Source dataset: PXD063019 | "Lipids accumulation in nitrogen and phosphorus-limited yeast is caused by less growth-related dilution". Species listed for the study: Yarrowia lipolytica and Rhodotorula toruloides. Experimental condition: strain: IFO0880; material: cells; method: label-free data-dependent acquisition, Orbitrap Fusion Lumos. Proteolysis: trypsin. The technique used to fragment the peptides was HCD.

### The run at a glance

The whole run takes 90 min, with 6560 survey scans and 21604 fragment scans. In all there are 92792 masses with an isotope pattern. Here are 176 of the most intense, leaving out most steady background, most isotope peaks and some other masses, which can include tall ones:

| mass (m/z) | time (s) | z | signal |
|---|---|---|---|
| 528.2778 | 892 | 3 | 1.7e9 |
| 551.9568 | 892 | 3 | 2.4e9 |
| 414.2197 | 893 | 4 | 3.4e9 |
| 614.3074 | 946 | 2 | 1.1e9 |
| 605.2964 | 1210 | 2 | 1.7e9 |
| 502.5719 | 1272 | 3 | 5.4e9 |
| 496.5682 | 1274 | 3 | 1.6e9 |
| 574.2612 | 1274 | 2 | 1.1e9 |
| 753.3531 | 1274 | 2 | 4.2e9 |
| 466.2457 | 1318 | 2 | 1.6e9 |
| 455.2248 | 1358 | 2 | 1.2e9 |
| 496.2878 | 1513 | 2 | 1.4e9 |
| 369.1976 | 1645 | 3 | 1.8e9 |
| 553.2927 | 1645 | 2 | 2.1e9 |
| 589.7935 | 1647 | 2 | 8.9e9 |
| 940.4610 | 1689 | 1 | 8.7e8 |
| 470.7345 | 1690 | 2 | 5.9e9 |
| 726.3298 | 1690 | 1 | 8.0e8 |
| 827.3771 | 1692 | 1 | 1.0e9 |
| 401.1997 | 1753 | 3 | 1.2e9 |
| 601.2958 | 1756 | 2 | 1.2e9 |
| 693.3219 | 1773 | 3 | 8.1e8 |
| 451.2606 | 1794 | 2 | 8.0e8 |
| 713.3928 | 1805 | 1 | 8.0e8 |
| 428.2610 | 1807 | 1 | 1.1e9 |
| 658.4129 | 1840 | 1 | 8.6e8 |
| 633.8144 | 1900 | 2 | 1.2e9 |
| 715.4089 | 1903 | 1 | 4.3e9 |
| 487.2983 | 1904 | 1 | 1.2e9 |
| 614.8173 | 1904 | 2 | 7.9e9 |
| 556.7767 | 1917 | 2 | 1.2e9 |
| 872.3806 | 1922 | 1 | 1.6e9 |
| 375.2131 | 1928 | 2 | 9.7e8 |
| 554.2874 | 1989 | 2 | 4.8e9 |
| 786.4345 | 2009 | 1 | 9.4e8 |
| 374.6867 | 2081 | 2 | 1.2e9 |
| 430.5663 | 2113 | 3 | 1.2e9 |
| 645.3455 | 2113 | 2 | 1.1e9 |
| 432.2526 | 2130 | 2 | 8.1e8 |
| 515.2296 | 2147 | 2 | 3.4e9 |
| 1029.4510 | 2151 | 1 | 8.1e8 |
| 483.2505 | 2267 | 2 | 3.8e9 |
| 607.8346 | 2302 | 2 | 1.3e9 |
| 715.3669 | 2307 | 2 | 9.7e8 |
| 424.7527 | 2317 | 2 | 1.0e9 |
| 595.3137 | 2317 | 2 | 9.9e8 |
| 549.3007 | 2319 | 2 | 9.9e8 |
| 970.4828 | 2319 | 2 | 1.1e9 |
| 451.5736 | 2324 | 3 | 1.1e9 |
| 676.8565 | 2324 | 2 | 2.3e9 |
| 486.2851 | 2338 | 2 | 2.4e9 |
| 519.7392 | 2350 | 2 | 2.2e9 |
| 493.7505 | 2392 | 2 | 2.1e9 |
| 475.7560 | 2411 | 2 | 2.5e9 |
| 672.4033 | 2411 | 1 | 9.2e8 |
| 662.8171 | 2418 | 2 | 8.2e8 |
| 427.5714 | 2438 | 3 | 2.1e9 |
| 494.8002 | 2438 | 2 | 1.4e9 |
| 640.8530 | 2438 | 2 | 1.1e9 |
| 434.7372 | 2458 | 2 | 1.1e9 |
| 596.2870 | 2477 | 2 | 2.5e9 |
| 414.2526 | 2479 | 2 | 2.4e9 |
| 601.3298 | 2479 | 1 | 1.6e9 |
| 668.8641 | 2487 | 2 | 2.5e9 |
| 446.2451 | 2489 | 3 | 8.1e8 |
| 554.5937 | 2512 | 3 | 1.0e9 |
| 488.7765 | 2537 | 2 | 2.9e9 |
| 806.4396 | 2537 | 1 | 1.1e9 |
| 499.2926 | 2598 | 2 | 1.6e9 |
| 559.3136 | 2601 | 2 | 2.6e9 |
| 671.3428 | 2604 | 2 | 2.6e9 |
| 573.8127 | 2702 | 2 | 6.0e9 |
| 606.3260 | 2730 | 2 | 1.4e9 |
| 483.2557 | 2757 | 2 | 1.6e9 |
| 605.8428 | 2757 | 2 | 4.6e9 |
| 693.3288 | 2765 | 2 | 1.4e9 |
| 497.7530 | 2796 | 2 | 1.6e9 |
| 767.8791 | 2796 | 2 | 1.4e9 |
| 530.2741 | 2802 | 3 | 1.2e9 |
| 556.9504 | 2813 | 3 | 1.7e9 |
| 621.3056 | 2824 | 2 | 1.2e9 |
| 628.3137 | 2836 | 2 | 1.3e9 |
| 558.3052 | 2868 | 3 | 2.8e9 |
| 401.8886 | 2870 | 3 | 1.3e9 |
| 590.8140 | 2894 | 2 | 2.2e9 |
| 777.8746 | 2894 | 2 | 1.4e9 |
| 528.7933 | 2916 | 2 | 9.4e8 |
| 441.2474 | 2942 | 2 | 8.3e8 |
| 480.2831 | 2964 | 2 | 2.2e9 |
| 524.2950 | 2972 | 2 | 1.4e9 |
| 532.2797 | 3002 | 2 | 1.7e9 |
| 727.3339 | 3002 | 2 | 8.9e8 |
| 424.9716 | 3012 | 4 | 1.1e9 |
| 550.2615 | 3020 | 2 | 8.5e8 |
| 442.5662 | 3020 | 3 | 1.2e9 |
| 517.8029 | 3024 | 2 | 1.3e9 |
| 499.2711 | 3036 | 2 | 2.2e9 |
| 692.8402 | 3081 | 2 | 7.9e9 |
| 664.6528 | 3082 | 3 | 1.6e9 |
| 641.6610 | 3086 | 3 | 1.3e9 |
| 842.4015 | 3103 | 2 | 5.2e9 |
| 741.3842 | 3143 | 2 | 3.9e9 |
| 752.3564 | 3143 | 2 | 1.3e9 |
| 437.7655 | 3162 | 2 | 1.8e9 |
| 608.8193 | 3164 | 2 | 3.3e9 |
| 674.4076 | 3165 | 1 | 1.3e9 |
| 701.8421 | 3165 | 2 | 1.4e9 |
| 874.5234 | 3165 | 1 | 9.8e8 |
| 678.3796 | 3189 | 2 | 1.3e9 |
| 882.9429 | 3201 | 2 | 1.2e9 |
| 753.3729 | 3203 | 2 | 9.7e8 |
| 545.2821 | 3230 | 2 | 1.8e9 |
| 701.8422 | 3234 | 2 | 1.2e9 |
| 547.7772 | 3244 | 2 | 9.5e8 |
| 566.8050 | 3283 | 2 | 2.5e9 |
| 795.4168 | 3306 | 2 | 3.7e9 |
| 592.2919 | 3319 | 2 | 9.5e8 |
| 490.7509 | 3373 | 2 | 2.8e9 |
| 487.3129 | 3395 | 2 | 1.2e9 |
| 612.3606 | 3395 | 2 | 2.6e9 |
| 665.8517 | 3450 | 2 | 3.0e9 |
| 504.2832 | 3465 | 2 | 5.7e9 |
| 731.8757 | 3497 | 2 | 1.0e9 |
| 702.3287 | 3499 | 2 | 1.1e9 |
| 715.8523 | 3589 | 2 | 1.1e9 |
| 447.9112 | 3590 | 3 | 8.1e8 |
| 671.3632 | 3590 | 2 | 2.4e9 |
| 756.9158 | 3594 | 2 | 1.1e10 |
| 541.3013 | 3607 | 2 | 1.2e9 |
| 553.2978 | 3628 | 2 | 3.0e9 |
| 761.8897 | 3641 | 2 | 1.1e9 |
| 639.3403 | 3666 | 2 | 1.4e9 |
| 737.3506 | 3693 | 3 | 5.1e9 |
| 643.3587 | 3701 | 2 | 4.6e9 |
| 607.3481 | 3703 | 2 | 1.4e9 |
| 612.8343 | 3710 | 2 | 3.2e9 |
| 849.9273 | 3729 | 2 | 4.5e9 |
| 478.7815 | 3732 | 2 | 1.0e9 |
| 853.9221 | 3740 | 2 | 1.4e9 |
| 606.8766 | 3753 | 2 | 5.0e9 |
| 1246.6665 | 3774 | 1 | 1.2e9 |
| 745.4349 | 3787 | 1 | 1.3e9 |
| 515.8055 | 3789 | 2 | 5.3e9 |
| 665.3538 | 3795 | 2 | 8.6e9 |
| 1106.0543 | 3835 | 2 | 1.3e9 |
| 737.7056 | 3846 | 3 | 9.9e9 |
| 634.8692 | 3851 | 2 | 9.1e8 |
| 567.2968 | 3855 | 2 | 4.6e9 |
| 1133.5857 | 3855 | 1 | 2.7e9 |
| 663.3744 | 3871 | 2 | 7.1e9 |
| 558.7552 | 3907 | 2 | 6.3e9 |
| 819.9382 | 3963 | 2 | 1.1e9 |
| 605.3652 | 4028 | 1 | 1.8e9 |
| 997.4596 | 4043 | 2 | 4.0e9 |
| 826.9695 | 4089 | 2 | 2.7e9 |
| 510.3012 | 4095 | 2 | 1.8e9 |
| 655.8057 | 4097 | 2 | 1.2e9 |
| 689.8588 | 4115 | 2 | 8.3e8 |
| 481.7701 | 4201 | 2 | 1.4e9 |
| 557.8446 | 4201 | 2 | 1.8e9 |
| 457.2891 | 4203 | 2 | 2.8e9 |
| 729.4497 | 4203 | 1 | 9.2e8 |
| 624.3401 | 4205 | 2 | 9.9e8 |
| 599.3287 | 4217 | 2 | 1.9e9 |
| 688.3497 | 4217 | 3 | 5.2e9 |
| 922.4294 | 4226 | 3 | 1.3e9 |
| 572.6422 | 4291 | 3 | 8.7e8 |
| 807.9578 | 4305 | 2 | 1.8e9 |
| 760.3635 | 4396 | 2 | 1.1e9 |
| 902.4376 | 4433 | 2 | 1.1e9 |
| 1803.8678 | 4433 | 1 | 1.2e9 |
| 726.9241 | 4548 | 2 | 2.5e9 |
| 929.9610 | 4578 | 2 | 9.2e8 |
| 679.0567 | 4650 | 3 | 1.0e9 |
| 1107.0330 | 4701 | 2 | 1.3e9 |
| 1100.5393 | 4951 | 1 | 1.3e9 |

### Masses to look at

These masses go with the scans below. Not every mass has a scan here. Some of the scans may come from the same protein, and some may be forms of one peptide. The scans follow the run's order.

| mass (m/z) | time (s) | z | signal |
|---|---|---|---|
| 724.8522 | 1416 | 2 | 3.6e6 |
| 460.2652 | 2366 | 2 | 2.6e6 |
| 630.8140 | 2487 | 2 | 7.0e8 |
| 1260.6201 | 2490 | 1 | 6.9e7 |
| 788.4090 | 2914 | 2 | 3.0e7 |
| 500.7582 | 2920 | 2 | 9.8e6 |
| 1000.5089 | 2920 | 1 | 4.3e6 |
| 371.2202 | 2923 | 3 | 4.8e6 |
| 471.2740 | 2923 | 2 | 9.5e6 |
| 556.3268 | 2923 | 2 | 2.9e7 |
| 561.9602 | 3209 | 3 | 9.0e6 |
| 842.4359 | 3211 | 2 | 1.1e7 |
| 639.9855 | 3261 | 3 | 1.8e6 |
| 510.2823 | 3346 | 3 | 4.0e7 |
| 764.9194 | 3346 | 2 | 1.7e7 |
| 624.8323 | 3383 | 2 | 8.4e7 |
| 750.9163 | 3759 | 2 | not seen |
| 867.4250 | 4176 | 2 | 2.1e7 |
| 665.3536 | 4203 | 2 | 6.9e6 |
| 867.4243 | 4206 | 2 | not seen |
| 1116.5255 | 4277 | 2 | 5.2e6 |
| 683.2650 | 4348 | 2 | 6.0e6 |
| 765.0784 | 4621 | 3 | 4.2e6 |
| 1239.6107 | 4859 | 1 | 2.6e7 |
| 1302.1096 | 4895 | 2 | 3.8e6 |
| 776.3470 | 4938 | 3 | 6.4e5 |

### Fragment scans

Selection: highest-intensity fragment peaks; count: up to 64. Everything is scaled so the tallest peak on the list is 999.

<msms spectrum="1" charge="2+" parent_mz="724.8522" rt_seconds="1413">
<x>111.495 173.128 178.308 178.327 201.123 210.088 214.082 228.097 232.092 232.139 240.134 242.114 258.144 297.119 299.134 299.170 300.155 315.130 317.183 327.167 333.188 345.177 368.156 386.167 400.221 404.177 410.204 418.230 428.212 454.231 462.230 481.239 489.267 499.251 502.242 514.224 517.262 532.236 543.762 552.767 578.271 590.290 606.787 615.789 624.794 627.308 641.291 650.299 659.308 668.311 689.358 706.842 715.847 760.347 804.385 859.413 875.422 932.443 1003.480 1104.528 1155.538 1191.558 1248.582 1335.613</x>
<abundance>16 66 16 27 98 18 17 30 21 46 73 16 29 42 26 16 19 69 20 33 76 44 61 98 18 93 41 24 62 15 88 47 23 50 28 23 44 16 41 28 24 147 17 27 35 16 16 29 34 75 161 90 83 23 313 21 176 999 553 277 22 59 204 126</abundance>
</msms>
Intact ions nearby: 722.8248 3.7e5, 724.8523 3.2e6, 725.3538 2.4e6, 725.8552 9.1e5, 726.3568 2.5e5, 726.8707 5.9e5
Sequence: ISGSTAGADVQETGR (99%)
Protein: ATP synthase subunit alpha (AAT19DRAFT_16359, A0A2T0A358)
Interpreted peaks: 173.128 is a2, 201.123 is b2, 214.082 is int. SGS-H2O, 232.092 is int. SGS, 232.139 is y2, 240.134 is b3-H2O, 258.144 is b3, 315.130 is int. AGAD, 317.183 is a4, 327.167 is b4-H2O, 333.188 is y3, 345.177 is b4, 428.212 is b5-H2O, 462.230 is y4, 489.267 is a6, 499.251 is b6-H2O, 502.242 is y10++, 517.262 is b6, 543.762 is y11-H2O++, 552.767 is y11++, 590.290 is y5, 615.789 is y13-H2O++, 624.794 is y13++, 627.308 is b8-H2O, 659.308 is y14-H2O++, 668.311 is y14++, 689.358 is y6, 715.847 is prec-H2O++, 760.347 is b9, 804.385 is y7, 859.413 is b10, 875.422 is y8, 932.443 is y9, 1003.480 is y10, 1104.528 is y11, 1191.558 is y12, 1248.582 is y13, 1335.613 is y14

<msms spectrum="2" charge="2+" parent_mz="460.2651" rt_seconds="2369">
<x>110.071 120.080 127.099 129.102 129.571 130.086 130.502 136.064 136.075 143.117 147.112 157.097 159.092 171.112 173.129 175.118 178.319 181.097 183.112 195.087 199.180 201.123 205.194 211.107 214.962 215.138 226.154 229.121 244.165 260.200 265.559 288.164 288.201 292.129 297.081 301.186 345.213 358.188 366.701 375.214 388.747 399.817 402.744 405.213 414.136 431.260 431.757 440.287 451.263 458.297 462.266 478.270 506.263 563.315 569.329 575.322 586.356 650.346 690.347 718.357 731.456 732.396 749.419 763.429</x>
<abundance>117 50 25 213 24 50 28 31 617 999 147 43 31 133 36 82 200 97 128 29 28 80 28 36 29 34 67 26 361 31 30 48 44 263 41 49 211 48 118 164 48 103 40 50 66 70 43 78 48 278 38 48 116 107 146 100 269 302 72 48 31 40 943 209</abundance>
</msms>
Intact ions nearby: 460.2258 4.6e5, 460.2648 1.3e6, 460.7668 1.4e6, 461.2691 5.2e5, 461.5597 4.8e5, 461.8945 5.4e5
Sequence: GIYQITPK (99%)
Protein: BY PROTMAP: gi|472587229|gb|EMS24728.1| regulator of G protein signaling [Rhodosporidium toruloides NP11] gi|647401153|emb|CDR47189.1| RHTO0S14e00474g1_1 [Rhodosporidium toruloides] (FGENESH: predicted gene_2.520, A0A0K3CAC6)
Interpreted peaks: 129.102 is y1-H2O, 130.086 is y1-NH3, 136.075 is Y immonium, 143.117 is a2, 147.112 is y1, 171.112 is b2, 215.138 is int. IT, 226.154 is y2-H2O, 244.165 is y2, 292.129 is int. YQ, 345.213 is y3, 366.701 is y6-NH3++, 375.214 is y6++, 405.213 is int. IYQ, 431.757 is y7++, 440.287 is y4-H2O, 451.263 is prec-H2O++, 458.297 is y4, 506.263 is int. YQIT, 569.329 is y5-NH3, 575.322 is b5, 586.356 is y5, 732.396 is y6-NH3, 749.419 is y6

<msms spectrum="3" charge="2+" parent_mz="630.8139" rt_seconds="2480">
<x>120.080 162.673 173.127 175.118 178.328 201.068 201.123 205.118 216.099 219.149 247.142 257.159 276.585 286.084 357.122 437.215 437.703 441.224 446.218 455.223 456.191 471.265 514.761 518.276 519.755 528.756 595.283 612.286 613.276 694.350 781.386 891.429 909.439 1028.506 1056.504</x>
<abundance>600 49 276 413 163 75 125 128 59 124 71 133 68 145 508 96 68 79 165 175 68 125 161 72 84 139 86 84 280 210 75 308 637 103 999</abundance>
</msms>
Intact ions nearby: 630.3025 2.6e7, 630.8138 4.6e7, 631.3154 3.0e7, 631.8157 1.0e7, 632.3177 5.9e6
Sequence: TVQEHVSQFVS (99%)
Protein: ATP synthase subunit alpha (AAT19DRAFT_16359, A0A2T0A358)
Interpreted peaks: 120.080 is F immonium, 173.127 is a2, 201.123 is b2, 205.118 is y2, 216.099 is int. SQ, 219.149 is int. FV-CO, 247.142 is int. FV, 446.218 is b8-H2O++, 455.223 is b8++, 519.755 is b9-H2O++, 528.756 is b9++, 595.283 is b5, 694.350 is b6, 781.386 is b7, 891.429 is b8-H2O, 909.439 is b8, 1056.504 is b9

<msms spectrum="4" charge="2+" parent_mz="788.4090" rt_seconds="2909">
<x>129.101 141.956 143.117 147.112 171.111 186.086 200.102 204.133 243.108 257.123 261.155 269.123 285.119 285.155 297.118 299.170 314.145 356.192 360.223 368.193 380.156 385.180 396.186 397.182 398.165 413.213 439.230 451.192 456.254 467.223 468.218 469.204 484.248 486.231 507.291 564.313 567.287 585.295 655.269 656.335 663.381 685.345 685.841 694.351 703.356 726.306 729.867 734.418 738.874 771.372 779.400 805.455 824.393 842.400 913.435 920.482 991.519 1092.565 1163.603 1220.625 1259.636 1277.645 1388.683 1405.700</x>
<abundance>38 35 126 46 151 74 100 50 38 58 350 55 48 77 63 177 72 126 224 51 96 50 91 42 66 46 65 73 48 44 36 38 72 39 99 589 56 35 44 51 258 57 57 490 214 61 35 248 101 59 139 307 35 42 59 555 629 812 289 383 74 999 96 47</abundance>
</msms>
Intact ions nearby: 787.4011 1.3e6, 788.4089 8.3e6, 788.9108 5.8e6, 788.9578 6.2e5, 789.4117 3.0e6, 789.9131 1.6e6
Sequence: VAQGGATADAAVGFVGGK (99%)
Protein: BY PROTMAP: gi|472587229|gb|EMS24728.1| regulator of G protein signaling [Rhodosporidium toruloides NP11] gi|647401153|emb|CDR47189.1| RHTO0S14e00474g1_1 [Rhodosporidium toruloides] (FGENESH: predicted gene_2.520, A0A0K3CAC6)
Interpreted peaks: 129.101 is y1-H2O, 143.117 is a2, 147.112 is y1, 171.111 is b2, 186.086 is int. QG, 200.102 is int. AQ, 204.133 is y2, 243.108 is int. QGG, 257.123 is int. AQG, 261.155 is y3, 299.170 is b3, 314.145 is int. AQGG, 356.192 is b4, 360.223 is y4, 396.186 is b5-NH3, 413.213 is b5, 456.254 is a6, 467.223 is b6-NH3, 484.248 is b6, 507.291 is y5, 564.313 is y6, 567.287 is b7-H2O, 585.295 is b7, 656.335 is b8, 663.381 is y7, 694.351 is y16-H2O++, 703.356 is y16++, 729.867 is y17-H2O++, 734.418 is y8, 738.874 is y17++, 779.400 is prec-H2O++, 805.455 is y9, 824.393 is b10-H2O, 842.400 is b10, 913.435 is b11, 920.482 is y10, 991.519 is y11, 1092.565 is y12, 1163.603 is y13, 1220.625 is y14, 1259.636 is y15-H2O, 1277.645 is y15, 1388.683 is y16-NH3, 1405.700 is y16

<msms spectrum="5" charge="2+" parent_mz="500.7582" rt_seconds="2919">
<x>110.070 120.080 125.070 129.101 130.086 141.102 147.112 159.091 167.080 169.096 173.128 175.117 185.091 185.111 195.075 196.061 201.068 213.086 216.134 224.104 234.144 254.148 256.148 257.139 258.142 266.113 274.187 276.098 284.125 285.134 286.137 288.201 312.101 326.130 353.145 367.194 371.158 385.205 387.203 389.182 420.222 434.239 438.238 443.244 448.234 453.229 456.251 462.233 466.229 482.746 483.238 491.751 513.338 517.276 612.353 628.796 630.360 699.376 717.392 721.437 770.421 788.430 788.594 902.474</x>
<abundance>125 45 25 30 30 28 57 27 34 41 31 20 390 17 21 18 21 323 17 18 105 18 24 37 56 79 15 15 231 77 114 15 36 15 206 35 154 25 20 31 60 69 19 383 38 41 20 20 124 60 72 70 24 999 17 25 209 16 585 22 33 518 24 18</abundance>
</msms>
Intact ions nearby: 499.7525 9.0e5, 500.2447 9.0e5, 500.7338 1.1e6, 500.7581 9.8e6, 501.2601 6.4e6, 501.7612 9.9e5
Sequence: DPASIPWSK (99%)
Protein: Glyceraldehyde-3-phosphate dehydrogenase (Rt10032_c15g5469, A0A511KM39)
Interpreted peaks: 129.101 is y1-H2O, 130.086 is y1-NH3, 141.102 is int. PA-CO, 147.112 is y1, 159.091 is W immonium, 169.096 is int. PA, 185.091 is a2, 195.075 is b2-H2O, 213.086 is b2, 216.134 is y2-H2O, 234.144 is y2, 266.113 is b3-H2O, 284.125 is b3, 353.145 is b4-H2O, 371.158 is b4, 420.222 is y3, 434.239 is y8-H2O++, 443.244 is y8++, 466.229 is b5-H2O, 491.751 is prec-H2O++, 517.276 is y4, 612.353 is y5-H2O, 630.360 is y5, 699.376 is y6-H2O, 717.392 is y6, 770.421 is y7-H2O, 788.430 is y7

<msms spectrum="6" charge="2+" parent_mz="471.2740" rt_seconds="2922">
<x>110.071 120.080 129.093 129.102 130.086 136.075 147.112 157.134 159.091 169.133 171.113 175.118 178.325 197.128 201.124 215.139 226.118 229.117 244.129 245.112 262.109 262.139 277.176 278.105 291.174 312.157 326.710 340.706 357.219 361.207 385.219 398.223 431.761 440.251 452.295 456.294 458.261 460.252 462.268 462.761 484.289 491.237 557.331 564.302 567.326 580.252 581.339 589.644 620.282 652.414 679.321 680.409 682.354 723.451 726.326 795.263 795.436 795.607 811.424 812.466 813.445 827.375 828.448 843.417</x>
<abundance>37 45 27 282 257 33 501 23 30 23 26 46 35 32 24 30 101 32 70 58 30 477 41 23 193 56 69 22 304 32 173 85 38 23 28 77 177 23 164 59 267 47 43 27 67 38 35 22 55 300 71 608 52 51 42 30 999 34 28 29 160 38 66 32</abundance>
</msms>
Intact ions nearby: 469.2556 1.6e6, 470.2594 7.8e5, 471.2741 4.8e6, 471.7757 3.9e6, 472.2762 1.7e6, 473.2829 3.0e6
Sequence: LDRVPVDK (99%)
Protein: ATP synthase subunit alpha (AAT19DRAFT_16359, A0A2T0A358)
Interpreted peaks: 129.102 is y1-H2O, 130.086 is y1-NH3, 147.112 is y1, 169.133 is int. VP-CO, 197.128 is int. VP, 201.124 is a2, 229.117 is b2, 244.129 is y2-H2O, 245.112 is y2-NH3, 262.139 is y2, 291.174 is b5++, 312.157 is int. PVD, 340.706 is b6++, 357.219 is y6++, 361.207 is y3, 385.219 is b3, 398.223 is b7++, 440.251 is y4-H2O, 452.295 is int. RVPV, 456.294 is a4, 458.261 is y4, 462.268 is prec-H2O++, 462.761 is prec-NH3++, 484.289 is b4, 557.331 is y5, 581.339 is b5, 652.414 is a6, 680.409 is b6, 795.436 is b7, 811.424 is y7-NH3, 828.448 is y7

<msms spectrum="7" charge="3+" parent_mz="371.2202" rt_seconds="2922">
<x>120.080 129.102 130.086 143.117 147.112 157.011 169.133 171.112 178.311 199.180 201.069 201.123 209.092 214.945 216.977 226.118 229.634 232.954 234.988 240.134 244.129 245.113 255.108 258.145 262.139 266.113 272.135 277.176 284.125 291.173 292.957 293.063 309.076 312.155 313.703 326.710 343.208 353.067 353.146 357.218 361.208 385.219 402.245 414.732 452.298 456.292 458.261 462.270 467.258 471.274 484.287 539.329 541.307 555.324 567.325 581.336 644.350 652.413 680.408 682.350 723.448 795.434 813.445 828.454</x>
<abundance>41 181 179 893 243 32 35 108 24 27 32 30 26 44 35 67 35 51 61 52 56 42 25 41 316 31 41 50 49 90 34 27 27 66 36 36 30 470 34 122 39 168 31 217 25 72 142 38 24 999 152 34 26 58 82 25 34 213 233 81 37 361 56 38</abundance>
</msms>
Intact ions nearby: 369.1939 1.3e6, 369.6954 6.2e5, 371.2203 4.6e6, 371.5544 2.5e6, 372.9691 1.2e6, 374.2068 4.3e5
Against scan 6, this peptide measures about 170.11 Da heavier. The two peak together, so the shorter may have broken off the longer in the ion source. The peaks in common include that scan's y1, y2, y3, y4, y6++ and y7. Shifted by that mass: that scan's b3 to 555.324 (b5 here).
Sequence: GLLDRVPVDK (99%)
Protein: ATP synthase subunit alpha (AAT19DRAFT_16359, A0A2T0A358)
Interpreted peaks: 129.102 is y1-H2O, 130.086 is y1-NH3, 143.117 is a2, 147.112 is y1, 171.112 is b2, 229.634 is y4++, 244.129 is y2-H2O, 245.113 is y2-NH3, 262.139 is y2, 272.135 is int. DR, 312.155 is int. PVD, 357.218 is y6++, 361.208 is y3, 385.219 is int. LDR, 414.732 is y7++, 452.298 is int. RVPV, 458.261 is y4, 462.270 is y8-H2O++, 471.274 is y8++, 484.287 is int. LDRV, 555.324 is b5, 828.454 is y7

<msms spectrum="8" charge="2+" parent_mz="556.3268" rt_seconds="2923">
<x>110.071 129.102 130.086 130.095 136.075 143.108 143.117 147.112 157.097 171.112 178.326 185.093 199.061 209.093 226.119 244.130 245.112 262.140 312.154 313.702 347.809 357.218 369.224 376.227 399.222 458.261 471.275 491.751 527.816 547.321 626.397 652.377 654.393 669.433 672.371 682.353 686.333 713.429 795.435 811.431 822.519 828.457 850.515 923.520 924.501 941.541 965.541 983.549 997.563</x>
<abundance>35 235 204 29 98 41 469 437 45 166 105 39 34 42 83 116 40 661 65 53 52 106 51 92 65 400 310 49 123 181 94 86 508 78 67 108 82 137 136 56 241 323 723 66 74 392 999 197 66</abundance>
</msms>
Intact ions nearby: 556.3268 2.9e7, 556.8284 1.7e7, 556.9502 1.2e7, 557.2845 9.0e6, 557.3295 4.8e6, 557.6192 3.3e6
Same neutral mass as scan 7, in a different charge state and at about the same time. Recurring here: scan 7's b2, y1, y2, y4, y6++, y7 and y8++.
Sequence: GLLDRVPVDK (99%)
Protein: ATP synthase subunit alpha (AAT19DRAFT_16359, A0A2T0A358)
Interpreted peaks: 129.102 is y1-H2O, 130.086 is y1-NH3, 143.117 is a2, 147.112 is y1, 171.112 is b2, 244.130 is y2-H2O, 245.112 is y2-NH3, 262.140 is y2, 312.154 is int. PVD, 357.218 is y6++, 376.227 is b7++, 399.222 is b4, 458.261 is y4, 471.275 is y8++, 527.816 is y9++, 547.321 is prec-H2O++, 626.397 is a6, 654.393 is b6, 713.429 is y6, 811.431 is y7-NH3, 822.519 is a8, 828.457 is y7, 850.515 is b8, 941.541 is y8, 965.541 is b9

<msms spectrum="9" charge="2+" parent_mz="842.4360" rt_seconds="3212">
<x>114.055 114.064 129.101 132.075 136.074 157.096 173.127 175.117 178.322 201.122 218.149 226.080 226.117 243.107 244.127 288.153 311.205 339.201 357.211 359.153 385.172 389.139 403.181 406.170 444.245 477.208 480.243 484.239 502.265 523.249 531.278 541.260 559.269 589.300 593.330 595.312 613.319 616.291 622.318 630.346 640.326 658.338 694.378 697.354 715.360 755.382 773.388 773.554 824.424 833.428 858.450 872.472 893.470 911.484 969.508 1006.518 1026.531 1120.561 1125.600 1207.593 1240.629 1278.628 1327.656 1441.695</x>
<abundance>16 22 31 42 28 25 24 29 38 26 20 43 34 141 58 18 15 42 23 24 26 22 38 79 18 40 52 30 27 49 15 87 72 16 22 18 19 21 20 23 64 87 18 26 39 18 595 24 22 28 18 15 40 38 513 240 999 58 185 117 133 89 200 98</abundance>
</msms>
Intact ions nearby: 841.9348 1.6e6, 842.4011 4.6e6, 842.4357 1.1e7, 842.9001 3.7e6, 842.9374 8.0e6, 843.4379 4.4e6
Sequence: GVSLSDVGPVPSSGGGGVR (99%)
Protein: chitin synthase (AAT19DRAFT_15828, A0A2T0A4Z1)
Interpreted peaks: 129.101 is a2, 157.096 is b2, 173.127 is int. SL-CO, 175.117 is y1, 201.122 is int. SL, 226.117 is b3-H2O, 244.127 is b3, 288.153 is int. SLS, 339.201 is b4-H2O, 357.211 is b4, 359.153 is int. SDVG, 403.181 is int. SLSD, 444.245 is b5, 502.265 is y6, 531.278 is a6, 541.260 is b6-H2O, 559.269 is b6, 589.300 is y7, 630.346 is a7, 640.326 is b7-H2O, 658.338 is b7, 697.354 is b8-H2O, 715.360 is b8, 755.382 is y9-H2O, 773.388 is y9, 833.428 is prec-H2O++, 893.470 is b10-H2O, 911.484 is b10, 969.508 is y11, 1026.531 is y12, 1125.600 is y13, 1240.629 is y14, 1278.628 is b15-H2O, 1327.656 is y15
Probably mixed in: NQYASNPTNTIFDAK/2 at m/z 842.40, with 218.149 is y2, 243.107 is b2, 406.170 is b3, 477.208 is b4, 480.243 is y4, 593.330 is y5, 694.378 is y6, 1006.518 is y9, 1120.561 is y10, 1207.593 is y11, 1441.695 is y13

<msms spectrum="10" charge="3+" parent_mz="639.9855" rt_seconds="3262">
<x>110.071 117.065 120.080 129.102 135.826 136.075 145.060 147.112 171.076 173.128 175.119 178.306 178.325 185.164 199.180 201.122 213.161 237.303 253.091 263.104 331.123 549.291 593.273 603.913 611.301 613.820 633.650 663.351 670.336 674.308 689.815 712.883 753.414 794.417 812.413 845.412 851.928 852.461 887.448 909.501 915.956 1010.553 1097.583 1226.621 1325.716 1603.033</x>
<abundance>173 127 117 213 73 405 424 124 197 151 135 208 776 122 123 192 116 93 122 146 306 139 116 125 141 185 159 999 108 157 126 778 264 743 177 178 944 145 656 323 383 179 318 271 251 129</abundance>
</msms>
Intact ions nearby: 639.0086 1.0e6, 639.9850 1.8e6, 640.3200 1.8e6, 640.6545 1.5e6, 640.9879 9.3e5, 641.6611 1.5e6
Sequence: SGADYVVESTGVFTTKEK (99%)
Protein: Glyceraldehyde-3-phosphate dehydrogenase (Rt10032_c15g5469, A0A511KM39)
Interpreted peaks: 117.065 is a2, 120.080 is F immonium, 129.102 is y1-H2O, 136.075 is Y immonium, 145.060 is b2, 147.112 is y1, 331.123 is b4, 549.291 is y10++, 613.820 is y11++, 663.351 is y12++, 674.308 is b7-H2O, 712.883 is y13++, 753.414 is y6, 794.417 is y14++, 851.928 is y15++, 887.448 is y16++, 909.501 is y8, 915.956 is y17++, 1010.553 is y9, 1097.583 is y10, 1226.621 is y11

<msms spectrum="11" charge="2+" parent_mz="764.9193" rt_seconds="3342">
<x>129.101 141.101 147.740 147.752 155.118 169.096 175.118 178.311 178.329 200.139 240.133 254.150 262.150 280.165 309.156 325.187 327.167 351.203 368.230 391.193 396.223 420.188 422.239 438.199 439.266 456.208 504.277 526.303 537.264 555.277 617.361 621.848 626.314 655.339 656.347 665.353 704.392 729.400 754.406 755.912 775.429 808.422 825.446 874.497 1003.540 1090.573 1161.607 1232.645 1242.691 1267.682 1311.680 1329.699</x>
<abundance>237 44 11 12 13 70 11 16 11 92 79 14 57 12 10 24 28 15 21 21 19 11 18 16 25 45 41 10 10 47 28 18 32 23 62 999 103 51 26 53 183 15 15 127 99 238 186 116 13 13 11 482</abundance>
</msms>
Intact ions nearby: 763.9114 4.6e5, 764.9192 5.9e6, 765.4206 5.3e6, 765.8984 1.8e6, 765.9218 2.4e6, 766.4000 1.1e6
Sequence: AKPAASEVASILESR (99%)
Protein: ATP synthase subunit alpha (AAT19DRAFT_16359, A0A2T0A358)
Interpreted peaks: 141.101 is int. PA-CO, 169.096 is int. PA, 175.118 is y1, 200.139 is b2, 240.133 is int. PAA, 262.150 is y2, 280.165 is b3-NH3, 327.167 is int. PAAS, 351.203 is b4-NH3, 368.230 is b4, 391.193 is y3, 422.239 is b5-NH3, 439.266 is b5, 456.208 is int. PAASE, 504.277 is y4, 526.303 is b6, 555.277 is int. PAASEV, 617.361 is y5, 655.339 is b7, 656.347 is y13-H2O++, 665.353 is y13++, 704.392 is y6, 729.400 is y14++, 754.406 is b8, 755.912 is prec-H2O++, 775.429 is y7, 808.422 is b9-NH3, 825.446 is b9, 874.497 is y8, 1003.540 is y9, 1090.573 is y10, 1161.607 is y11, 1232.645 is y12, 1267.682 is b13, 1311.680 is y13-H2O, 1329.699 is y13

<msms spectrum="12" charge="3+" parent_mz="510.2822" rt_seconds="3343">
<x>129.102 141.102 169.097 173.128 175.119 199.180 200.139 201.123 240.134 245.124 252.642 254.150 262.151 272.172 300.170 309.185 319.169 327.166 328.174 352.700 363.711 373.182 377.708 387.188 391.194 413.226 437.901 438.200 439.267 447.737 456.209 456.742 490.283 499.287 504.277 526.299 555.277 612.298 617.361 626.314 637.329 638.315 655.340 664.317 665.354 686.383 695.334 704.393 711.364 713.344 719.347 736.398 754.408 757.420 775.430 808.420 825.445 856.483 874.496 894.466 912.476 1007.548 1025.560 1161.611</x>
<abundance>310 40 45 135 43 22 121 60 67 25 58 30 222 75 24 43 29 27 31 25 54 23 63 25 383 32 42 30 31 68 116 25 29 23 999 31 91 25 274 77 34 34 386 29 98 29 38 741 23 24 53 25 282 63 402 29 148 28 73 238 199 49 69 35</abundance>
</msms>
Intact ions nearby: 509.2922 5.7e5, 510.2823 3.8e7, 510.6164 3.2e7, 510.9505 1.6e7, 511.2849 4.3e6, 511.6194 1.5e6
Same neutral mass as scan 11, in a different charge state and at about the same time. The peaks in common include that scan's y3, y4, y5, y6, y7, y8, y11 and y13++.
Sequence: AKPAASEVASILESR (95%)
Protein: ATP synthase subunit alpha (AAT19DRAFT_16359, A0A2T0A358)
Interpreted peaks: 141.102 is int. PA-CO, 169.097 is int. PA, 173.128 is int. SI-CO, 175.119 is y1, 200.139 is b2, 201.123 is int. SI, 240.134 is int. PAA, 245.124 is y2-NH3, 252.642 is y4++, 262.151 is y2, 309.185 is y5++, 319.169 is b7-H2O++, 327.166 is int. PAAS, 328.174 is b7++, 352.700 is y6++, 373.182 is y3-H2O, 377.708 is b8++, 387.188 is int. ASEV, 391.194 is y3, 413.226 is b9++, 439.267 is b5, 447.737 is b10-H2O++, 456.209 is int. PAASE, 456.742 is b10++, 504.277 is y4, 526.299 is b6, 555.277 is int. PAASEV, 617.361 is y5, 637.329 is b7-H2O, 638.315 is b7-NH3, 655.340 is b7, 665.354 is y13++, 686.383 is y6-H2O, 704.393 is y6, 736.398 is b8-H2O, 754.408 is b8, 757.420 is y7-H2O, 775.430 is y7, 808.420 is b9-NH3, 825.445 is b9, 856.483 is y8-H2O, 874.496 is y8, 894.466 is b10-H2O, 912.476 is b10, 1007.548 is b11-H2O, 1025.560 is b11, 1161.611 is y11

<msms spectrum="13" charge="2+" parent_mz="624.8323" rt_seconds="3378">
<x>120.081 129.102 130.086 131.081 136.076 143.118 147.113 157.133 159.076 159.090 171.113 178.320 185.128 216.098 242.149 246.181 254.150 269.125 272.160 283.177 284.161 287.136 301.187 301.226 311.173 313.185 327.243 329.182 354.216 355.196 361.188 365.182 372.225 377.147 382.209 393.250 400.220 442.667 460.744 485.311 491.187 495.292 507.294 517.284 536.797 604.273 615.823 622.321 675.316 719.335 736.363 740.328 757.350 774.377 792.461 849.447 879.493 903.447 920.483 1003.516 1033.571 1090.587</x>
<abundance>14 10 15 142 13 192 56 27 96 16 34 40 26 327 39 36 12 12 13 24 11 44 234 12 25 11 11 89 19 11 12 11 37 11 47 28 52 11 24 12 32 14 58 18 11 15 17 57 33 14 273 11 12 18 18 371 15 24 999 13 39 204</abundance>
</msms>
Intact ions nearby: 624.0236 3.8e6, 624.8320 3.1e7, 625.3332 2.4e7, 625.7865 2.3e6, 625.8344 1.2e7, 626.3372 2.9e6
Sequence: SAGIALNDNFVK (99%)
Protein: Glyceraldehyde-3-phosphate dehydrogenase (Rt10032_c15g5469, A0A511KM39)
Interpreted peaks: 120.081 is F immonium, 129.102 is y1-H2O, 130.086 is y1-NH3, 131.081 is a2, 143.118 is int. GI-CO, 147.113 is y1, 157.133 is int. IA-CO, 159.076 is b2, 171.113 is int. GI, 185.128 is int. IA, 216.098 is b3, 242.149 is int. AGI, 246.181 is y2, 301.187 is a4, 311.173 is b4-H2O, 313.185 is int. AGIA, 329.182 is b4, 361.188 is int. NFV, 372.225 is a5, 377.147 is int. DNF, 382.209 is b5-H2O, 393.250 is y3, 400.220 is b5, 460.744 is y8++, 491.187 is int. NDNF, 495.292 is b6-H2O, 507.294 is y4, 517.284 is y9++, 536.797 is y10-H2O++, 615.823 is prec-H2O++, 622.321 is y5, 719.335 is y6-NH3, 736.363 is y6, 849.447 is y7, 920.483 is y8, 1033.571 is y9, 1090.587 is y10

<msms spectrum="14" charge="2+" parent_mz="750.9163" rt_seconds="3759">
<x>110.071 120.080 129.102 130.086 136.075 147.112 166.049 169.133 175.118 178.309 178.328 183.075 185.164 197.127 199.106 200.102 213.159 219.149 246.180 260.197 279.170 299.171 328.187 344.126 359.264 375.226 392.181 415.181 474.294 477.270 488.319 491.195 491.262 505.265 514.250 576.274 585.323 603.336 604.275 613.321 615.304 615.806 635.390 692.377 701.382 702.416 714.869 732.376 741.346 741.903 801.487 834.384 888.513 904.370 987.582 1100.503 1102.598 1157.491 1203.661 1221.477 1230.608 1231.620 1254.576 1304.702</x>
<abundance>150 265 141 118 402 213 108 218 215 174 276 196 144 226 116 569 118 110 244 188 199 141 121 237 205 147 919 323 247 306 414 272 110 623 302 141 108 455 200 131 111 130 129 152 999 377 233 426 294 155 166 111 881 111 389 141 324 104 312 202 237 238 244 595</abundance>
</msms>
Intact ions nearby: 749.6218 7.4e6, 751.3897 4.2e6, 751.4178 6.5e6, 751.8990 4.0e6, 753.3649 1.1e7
Sequence: VPTTDVSVVDLTVR (99%)
Protein: Glyceraldehyde-3-phosphate dehydrogenase (Rt10032_c15g5469, A0A511KM39)
Interpreted peaks: 169.133 is a2, 175.118 is y1, 197.127 is b2, 328.187 is int. VDL, 415.181 is int. PTTD, 488.319 is y4, 514.250 is b5, 585.323 is a6, 603.336 is y5, 613.321 is b6, 692.377 is y13-H2O++, 701.382 is y13++, 702.416 is y6, 741.903 is prec-H2O++, 801.487 is y7, 888.513 is y8, 987.582 is y9, 1102.598 is y10, 1203.661 is y11, 1304.702 is y12

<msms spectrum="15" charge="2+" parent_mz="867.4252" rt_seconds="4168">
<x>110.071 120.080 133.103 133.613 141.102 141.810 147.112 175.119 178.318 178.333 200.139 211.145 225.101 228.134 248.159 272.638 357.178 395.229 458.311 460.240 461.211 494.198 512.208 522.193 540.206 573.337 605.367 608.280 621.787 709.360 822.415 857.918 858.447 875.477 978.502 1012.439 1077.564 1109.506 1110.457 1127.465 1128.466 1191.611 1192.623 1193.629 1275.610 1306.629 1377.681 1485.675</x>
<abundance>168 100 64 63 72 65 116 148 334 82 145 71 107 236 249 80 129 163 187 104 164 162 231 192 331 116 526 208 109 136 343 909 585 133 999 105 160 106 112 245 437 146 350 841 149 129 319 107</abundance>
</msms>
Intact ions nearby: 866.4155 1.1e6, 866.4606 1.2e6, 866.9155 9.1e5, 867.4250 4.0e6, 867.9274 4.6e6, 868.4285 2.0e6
Sequence: NLEADNVGVTIFGNDR (99%)
Protein: ATP synthase subunit alpha (AAT19DRAFT_16359, A0A2T0A358)
Interpreted peaks: 120.080 is F immonium, 175.119 is y1, 200.139 is a2, 228.134 is b2, 357.178 is b3, 461.211 is y4, 608.280 is y5, 822.415 is y7, 978.502 is y9, 1077.564 is y10, 1191.611 is y11, 1306.629 is y12, 1377.681 is y13

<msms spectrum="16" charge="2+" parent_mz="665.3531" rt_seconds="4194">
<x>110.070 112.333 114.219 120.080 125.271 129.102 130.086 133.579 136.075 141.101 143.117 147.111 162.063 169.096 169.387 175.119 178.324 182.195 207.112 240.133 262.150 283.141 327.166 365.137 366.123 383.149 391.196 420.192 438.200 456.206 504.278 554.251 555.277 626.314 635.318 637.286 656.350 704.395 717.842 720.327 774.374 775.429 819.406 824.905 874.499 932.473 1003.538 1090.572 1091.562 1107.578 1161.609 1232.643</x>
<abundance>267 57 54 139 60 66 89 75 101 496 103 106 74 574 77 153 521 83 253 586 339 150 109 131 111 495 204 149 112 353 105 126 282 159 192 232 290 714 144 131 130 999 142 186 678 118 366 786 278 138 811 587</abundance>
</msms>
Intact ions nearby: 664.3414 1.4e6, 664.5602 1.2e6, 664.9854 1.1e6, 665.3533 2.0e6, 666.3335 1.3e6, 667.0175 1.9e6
Relative to scan 11, the neutral mass is about 199.13 Da lighter. Recurring here: scan 11's y4, y6, y7, y8, y9, y10, y11 and y12. Moved by the same mass: that scan's b4 to 169.096 (b2 here), b5 to 240.133 (b3 here), b6 to 327.166 (b4 here), b7 to 456.206 (b5 here), b8 to 555.277 (b6 here).
Sequence: PAASEVASILESR (99%)
Protein: ATP synthase subunit alpha (AAT19DRAFT_16359, A0A2T0A358)
Interpreted peaks: 141.101 is a2, 169.096 is b2, 175.119 is y1, 240.133 is b3, 262.150 is y2, 327.166 is b4, 391.196 is y3, 438.200 is b5-H2O, 456.206 is b5, 504.278 is y4, 555.277 is b6, 626.314 is b7, 656.350 is prec-H2O++, 704.395 is y6, 775.429 is y7, 874.499 is y8, 1003.538 is y9, 1090.572 is y10, 1161.609 is y11, 1232.643 is y12

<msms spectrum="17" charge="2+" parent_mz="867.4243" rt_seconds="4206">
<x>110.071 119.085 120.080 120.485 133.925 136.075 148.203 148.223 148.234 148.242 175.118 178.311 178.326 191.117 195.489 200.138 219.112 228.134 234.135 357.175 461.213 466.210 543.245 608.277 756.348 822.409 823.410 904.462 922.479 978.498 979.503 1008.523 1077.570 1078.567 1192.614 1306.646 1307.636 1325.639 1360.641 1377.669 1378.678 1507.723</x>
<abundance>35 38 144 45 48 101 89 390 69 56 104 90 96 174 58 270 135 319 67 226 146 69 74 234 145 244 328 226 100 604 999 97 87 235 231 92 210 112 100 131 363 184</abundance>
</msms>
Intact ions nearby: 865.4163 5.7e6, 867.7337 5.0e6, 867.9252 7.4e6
The same precursor as scan 15. Recurring here: that scan's y1, y4, y5, y7, y9, y10, y12 and y13.
Sequence: NLEADNVGVTIFGNDR (99%)
Protein: ATP synthase subunit alpha (AAT19DRAFT_16359, A0A2T0A358)
Interpreted peaks: 120.080 is F immonium, 175.118 is y1, 200.138 is a2, 228.134 is b2, 357.175 is b3, 461.213 is y4, 543.245 is b5, 608.277 is y5, 756.348 is b7, 822.409 is y7, 904.462 is y8-NH3, 978.498 is y9, 1077.570 is y10, 1306.646 is y12, 1360.641 is y13-NH3, 1377.669 is y13

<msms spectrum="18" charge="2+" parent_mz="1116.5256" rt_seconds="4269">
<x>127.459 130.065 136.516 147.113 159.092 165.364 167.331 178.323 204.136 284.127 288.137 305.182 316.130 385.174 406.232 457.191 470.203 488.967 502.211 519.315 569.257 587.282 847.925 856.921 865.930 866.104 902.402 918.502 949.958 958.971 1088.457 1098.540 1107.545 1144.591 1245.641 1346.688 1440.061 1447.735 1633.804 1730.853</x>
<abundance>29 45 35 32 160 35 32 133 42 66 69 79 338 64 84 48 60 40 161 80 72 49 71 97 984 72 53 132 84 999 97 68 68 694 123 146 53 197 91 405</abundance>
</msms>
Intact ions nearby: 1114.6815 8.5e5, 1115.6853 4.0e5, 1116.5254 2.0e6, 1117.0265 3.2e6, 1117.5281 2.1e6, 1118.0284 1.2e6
Sequence: WEWPGETTTPEGGEGVLTTGK (99%)
Protein: Cytidyltransferase-like domain-containing protein (AAT19DRAFT_14849, A0A2T0A996)
Interpreted peaks: 147.113 is y1, 159.092 is W immonium, 204.136 is y2, 284.127 is int. PGE, 288.137 is a2, 305.182 is y3, 316.130 is b2, 385.174 is int. PGET, 406.232 is y4, 470.203 is int. EWPG, 502.211 is b3, 519.315 is y5, 856.921 is y18-H2O++, 865.930 is y18++, 918.502 is y10, 949.958 is y19-H2O++, 958.971 is y19++, 1144.591 is y12, 1245.641 is y13, 1346.688 is y14, 1447.735 is y15, 1633.804 is y17, 1730.853 is y18

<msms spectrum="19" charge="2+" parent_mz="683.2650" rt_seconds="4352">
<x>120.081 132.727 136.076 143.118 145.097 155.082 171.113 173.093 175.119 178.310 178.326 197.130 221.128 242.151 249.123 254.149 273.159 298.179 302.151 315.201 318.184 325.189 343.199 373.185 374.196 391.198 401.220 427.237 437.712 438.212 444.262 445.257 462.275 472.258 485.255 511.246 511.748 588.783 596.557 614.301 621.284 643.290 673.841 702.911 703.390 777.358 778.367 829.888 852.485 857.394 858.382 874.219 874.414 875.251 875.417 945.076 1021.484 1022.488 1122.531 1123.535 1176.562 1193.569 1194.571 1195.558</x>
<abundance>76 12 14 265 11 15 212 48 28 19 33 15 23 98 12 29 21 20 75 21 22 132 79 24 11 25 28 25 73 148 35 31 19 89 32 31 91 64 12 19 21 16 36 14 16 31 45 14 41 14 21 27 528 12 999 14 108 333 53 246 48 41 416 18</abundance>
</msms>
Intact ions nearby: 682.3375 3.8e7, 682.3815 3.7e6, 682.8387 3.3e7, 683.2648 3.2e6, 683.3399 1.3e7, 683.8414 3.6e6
Sequence: no reliable match
Several fragments fit a peptide of similar m/z: AVATFPYEYFR/2 at m/z 682.34, with 171.113 is b2, 175.119 is y1, 242.151 is b3, 343.199 is b4, 777.358 is y5, 874.414 is y6, 1021.484 is y7, 1122.531 is y8, 1193.569 is y9

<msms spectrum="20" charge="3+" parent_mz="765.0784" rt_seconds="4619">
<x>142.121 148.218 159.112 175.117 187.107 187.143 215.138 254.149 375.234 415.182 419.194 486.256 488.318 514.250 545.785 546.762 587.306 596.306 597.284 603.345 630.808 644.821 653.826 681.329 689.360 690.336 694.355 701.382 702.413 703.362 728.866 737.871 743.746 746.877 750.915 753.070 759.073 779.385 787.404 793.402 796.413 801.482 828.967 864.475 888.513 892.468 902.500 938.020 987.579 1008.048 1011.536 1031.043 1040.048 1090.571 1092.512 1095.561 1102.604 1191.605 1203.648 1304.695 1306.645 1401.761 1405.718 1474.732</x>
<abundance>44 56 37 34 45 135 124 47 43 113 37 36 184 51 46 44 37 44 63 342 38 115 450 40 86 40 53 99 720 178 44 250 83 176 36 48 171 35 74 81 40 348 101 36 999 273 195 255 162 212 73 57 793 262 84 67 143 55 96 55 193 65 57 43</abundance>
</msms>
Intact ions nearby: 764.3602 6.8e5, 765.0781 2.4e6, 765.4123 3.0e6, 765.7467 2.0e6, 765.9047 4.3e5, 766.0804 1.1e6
Compared with scan 14, the neutral mass is about 792.40 Da heavier. Shared peaks include scan 14's y6, y7, y8, y9, y10, y11, y12 and y13++. Moved by the same mass: scan 14's b5 to 1306.645 (b12 here), b6 to 1405.718 (b13 here).
Sequence: LTGM[Oxidation]AFRVPTTDVSVVDLTVR (99%)
Protein: Glyceraldehyde-3-phosphate dehydrogenase (Rt10032_c15g5469, A0A511KM39)
Interpreted peaks: 159.112 is int. VS-CO, 175.117 is y1, 187.107 is int. VS, 187.143 is a2, 215.138 is b2, 254.149 is b3-H2O, 375.234 is y3, 415.182 is int. PTTD, 419.194 is b4, 486.256 is b9-H2O++, 488.318 is y4, 514.250 is int. PTTDV, 545.785 is b10++, 587.306 is b11-H2O++, 596.306 is b11++, 603.345 is y5, 644.821 is b12-H2O++, 653.826 is b12++, 694.355 is b13-H2O++, 701.382 is y13++, 702.413 is y6, 703.362 is b13++, 737.871 is b14-H2O++, 743.746 is prec-CH4SO+++, 746.877 is b14++, 750.915 is y14++, 759.073 is prec-H2O+++, 787.404 is b15-H2O++, 793.402 is b7, 796.413 is b15++, 801.482 is y7, 828.967 is y15++, 864.475 is a8, 888.513 is y8, 892.468 is b8, 902.500 is y16++, 938.020 is y17++, 987.579 is y9, 1008.048 is y19-CH4SO++, 1011.536 is y18++, 1031.043 is y19-H2O++, 1040.048 is y19++, 1090.571 is b10, 1102.604 is y10, 1203.648 is y11, 1304.695 is y12, 1306.645 is b12, 1401.761 is y13, 1405.718 is b13, 1474.732 is b14-H2O

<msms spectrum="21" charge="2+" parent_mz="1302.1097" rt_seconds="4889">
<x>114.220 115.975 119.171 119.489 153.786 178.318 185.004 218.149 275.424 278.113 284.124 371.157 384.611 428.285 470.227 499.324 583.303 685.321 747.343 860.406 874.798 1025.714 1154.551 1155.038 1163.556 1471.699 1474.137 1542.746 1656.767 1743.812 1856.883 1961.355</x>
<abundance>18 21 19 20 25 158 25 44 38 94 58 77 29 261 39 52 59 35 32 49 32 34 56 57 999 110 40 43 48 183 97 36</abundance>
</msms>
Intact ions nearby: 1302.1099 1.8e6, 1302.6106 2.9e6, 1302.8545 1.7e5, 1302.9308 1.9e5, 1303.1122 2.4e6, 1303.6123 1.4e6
Sequence: YNPADSVISNASC[Nethylmaleimide]TTNC[Nethylmaleimide]LAPLAK (90%)
Protein: Glyceraldehyde-3-phosphate dehydrogenase (Rt10032_c15g5469, A0A511KM39)
Interpreted peaks: 218.149 is y2, 278.113 is b2, 284.124 is int. PAD, 371.157 is int. PADS, 428.285 is y4, 470.227 is int. PADSV, 499.324 is y5, 860.406 is b8, 1154.551 is y21-H2O++, 1155.038 is y21-NH3++, 1163.556 is y21++, 1471.699 is y12, 1542.746 is y13, 1656.767 is y14, 1743.812 is y15, 1856.883 is y16

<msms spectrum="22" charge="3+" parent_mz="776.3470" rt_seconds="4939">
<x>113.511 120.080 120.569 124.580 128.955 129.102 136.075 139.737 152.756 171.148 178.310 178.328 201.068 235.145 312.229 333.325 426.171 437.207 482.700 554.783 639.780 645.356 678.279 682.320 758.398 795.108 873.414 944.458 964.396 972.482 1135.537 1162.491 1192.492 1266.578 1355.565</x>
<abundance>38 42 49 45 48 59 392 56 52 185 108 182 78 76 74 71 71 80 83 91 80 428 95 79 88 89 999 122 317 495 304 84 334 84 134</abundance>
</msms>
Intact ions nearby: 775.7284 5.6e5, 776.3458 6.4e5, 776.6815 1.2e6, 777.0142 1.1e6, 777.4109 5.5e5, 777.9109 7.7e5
Sequence: VVISAPSADAPMYVC[Nethylmaleimide]GVNLDK, carrying an iron(III) ion in place of three protons (+52.911 Da) at an undetermined site (40%)
Protein: Glyceraldehyde-3-phosphate dehydrogenase (Rt10032_c15g5469, A0A511KM39), if the peptide is right
Interpreted peaks: 129.102 is y1-H2O, 136.075 is Y immonium, 171.148 is a2, 312.229 is b3, 437.207 is y7++, 645.356 is y6, 682.320 is y11++, 873.414 is y7, 964.396 is b10, 972.482 is y8, 1135.537 is y9, 1192.492 is b12, 1266.578 is y10, 1355.565 is b13

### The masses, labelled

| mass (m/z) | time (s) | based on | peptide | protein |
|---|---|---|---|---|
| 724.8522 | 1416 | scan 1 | ISGSTAGADVQETGR | ATP synthase subunit alpha (A0A2T0A358) |
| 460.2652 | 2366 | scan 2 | GIYQITPK | BY PROTMAP: gi|472587229|gb|EMS24728.1| regulator of G protein signaling [Rhodosporidium toruloides NP11] gi|647401153|emb|CDR47189.1| RHTO0S14e00474g1_1 [Rhodosporidium toruloides] (A0A0K3CAC6) |
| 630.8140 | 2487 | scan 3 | TVQEHVSQFVS | ATP synthase subunit alpha (A0A2T0A358) |
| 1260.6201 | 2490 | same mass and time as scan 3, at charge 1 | TVQEHVSQFVS | ATP synthase subunit alpha (A0A2T0A358) |
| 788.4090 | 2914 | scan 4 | VAQGGATADAAVGFVGGK | BY PROTMAP: gi|472587229|gb|EMS24728.1| regulator of G protein signaling [Rhodosporidium toruloides NP11] gi|647401153|emb|CDR47189.1| RHTO0S14e00474g1_1 [Rhodosporidium toruloides] (A0A0K3CAC6) |
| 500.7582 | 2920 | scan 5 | DPASIPWSK | Glyceraldehyde-3-phosphate dehydrogenase (A0A511KM39) |
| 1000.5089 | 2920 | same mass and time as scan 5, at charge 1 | DPASIPWSK | Glyceraldehyde-3-phosphate dehydrogenase (A0A511KM39) |
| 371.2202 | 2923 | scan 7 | GLLDRVPVDK | ATP synthase subunit alpha (A0A2T0A358) |
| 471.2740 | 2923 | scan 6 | LDRVPVDK | ATP synthase subunit alpha (A0A2T0A358) |
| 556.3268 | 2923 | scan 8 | GLLDRVPVDK | ATP synthase subunit alpha (A0A2T0A358) |
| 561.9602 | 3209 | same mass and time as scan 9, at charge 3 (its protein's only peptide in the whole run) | GVSLSDVGPVPSSGGGGVR | chitin synthase (A0A2T0A4Z1) (rests on one peptide) |
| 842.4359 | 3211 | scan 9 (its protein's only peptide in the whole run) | GVSLSDVGPVPSSGGGGVR | chitin synthase (A0A2T0A4Z1) (rests on one peptide) |
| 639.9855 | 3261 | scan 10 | SGADYVVESTGVFTTKEK | Glyceraldehyde-3-phosphate dehydrogenase (A0A511KM39) |
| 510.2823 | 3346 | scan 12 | AKPAASEVASILESR | ATP synthase subunit alpha (A0A2T0A358) |
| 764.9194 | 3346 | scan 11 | AKPAASEVASILESR | ATP synthase subunit alpha (A0A2T0A358) |
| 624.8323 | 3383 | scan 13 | SAGIALNDNFVK | Glyceraldehyde-3-phosphate dehydrogenase (A0A511KM39) |
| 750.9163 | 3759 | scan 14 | VPTTDVSVVDLTVR | Glyceraldehyde-3-phosphate dehydrogenase (A0A511KM39) |
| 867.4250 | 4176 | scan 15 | NLEADNVGVTIFGNDR | ATP synthase subunit alpha (A0A2T0A358) |
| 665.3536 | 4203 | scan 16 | PAASEVASILESR | ATP synthase subunit alpha (A0A2T0A358) |
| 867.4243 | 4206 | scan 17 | NLEADNVGVTIFGNDR | ATP synthase subunit alpha (A0A2T0A358) |
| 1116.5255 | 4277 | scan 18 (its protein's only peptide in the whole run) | WEWPGETTTPEGGEGVLTTGK | Cytidyltransferase-like domain-containing protein (A0A2T0A996) (rests on one peptide) |
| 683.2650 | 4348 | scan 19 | unknown | - |
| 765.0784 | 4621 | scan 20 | LTGM[Oxidation]AFRVPTTDVSVVDLTVR | Glyceraldehyde-3-phosphate dehydrogenase (A0A511KM39) |
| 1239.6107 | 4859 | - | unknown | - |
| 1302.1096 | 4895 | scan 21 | YNPADSVISNASC[Nethylmaleimide]TTNC[Nethylmaleimide]LAPLAK | Glyceraldehyde-3-phosphate dehydrogenase (A0A511KM39) |
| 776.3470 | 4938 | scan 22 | VVISAPSADAPMYVC[Nethylmaleimide]GVNLDK + an iron(III) ion in place of three protons (+52.911 Da) (site open) (only a guess) | Glyceraldehyde-3-phosphate dehydrogenase (A0A511KM39), if the peptide is right |

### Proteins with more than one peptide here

- Scans 1, 3, 6, 7, 8, 11, 12, 15, 16 and 17: 7 peptides of ATP synthase subunit alpha (AAT19DRAFT_16359, A0A2T0A358). These scans cover residues 27-56, 91-106, 477-486 and 524-534 of its 535 residues.
- Scans 2 and 4: 2 peptides of BY PROTMAP: gi|472587229|gb|EMS24728.1| regulator of G protein signaling [Rhodosporidium toruloides NP11] gi|647401153|emb|CDR47189.1| RHTO0S14e00474g1_1 [Rhodosporidium toruloides] (FGENESH: predicted gene_2.520, A0A0K3CAC6). These scans cover residues 134-141 and 339-356 of its 724 residues.
- Scans 5, 10, 13, 14, 20 and 21: 6 peptides of Glyceraldehyde-3-phosphate dehydrogenase (Rt10032_c15g5469, A0A511KM39). These scans cover residues 108-134, 167-189, 255-275 and 325-336 of its 343 residues. Scan 22 may belong here too.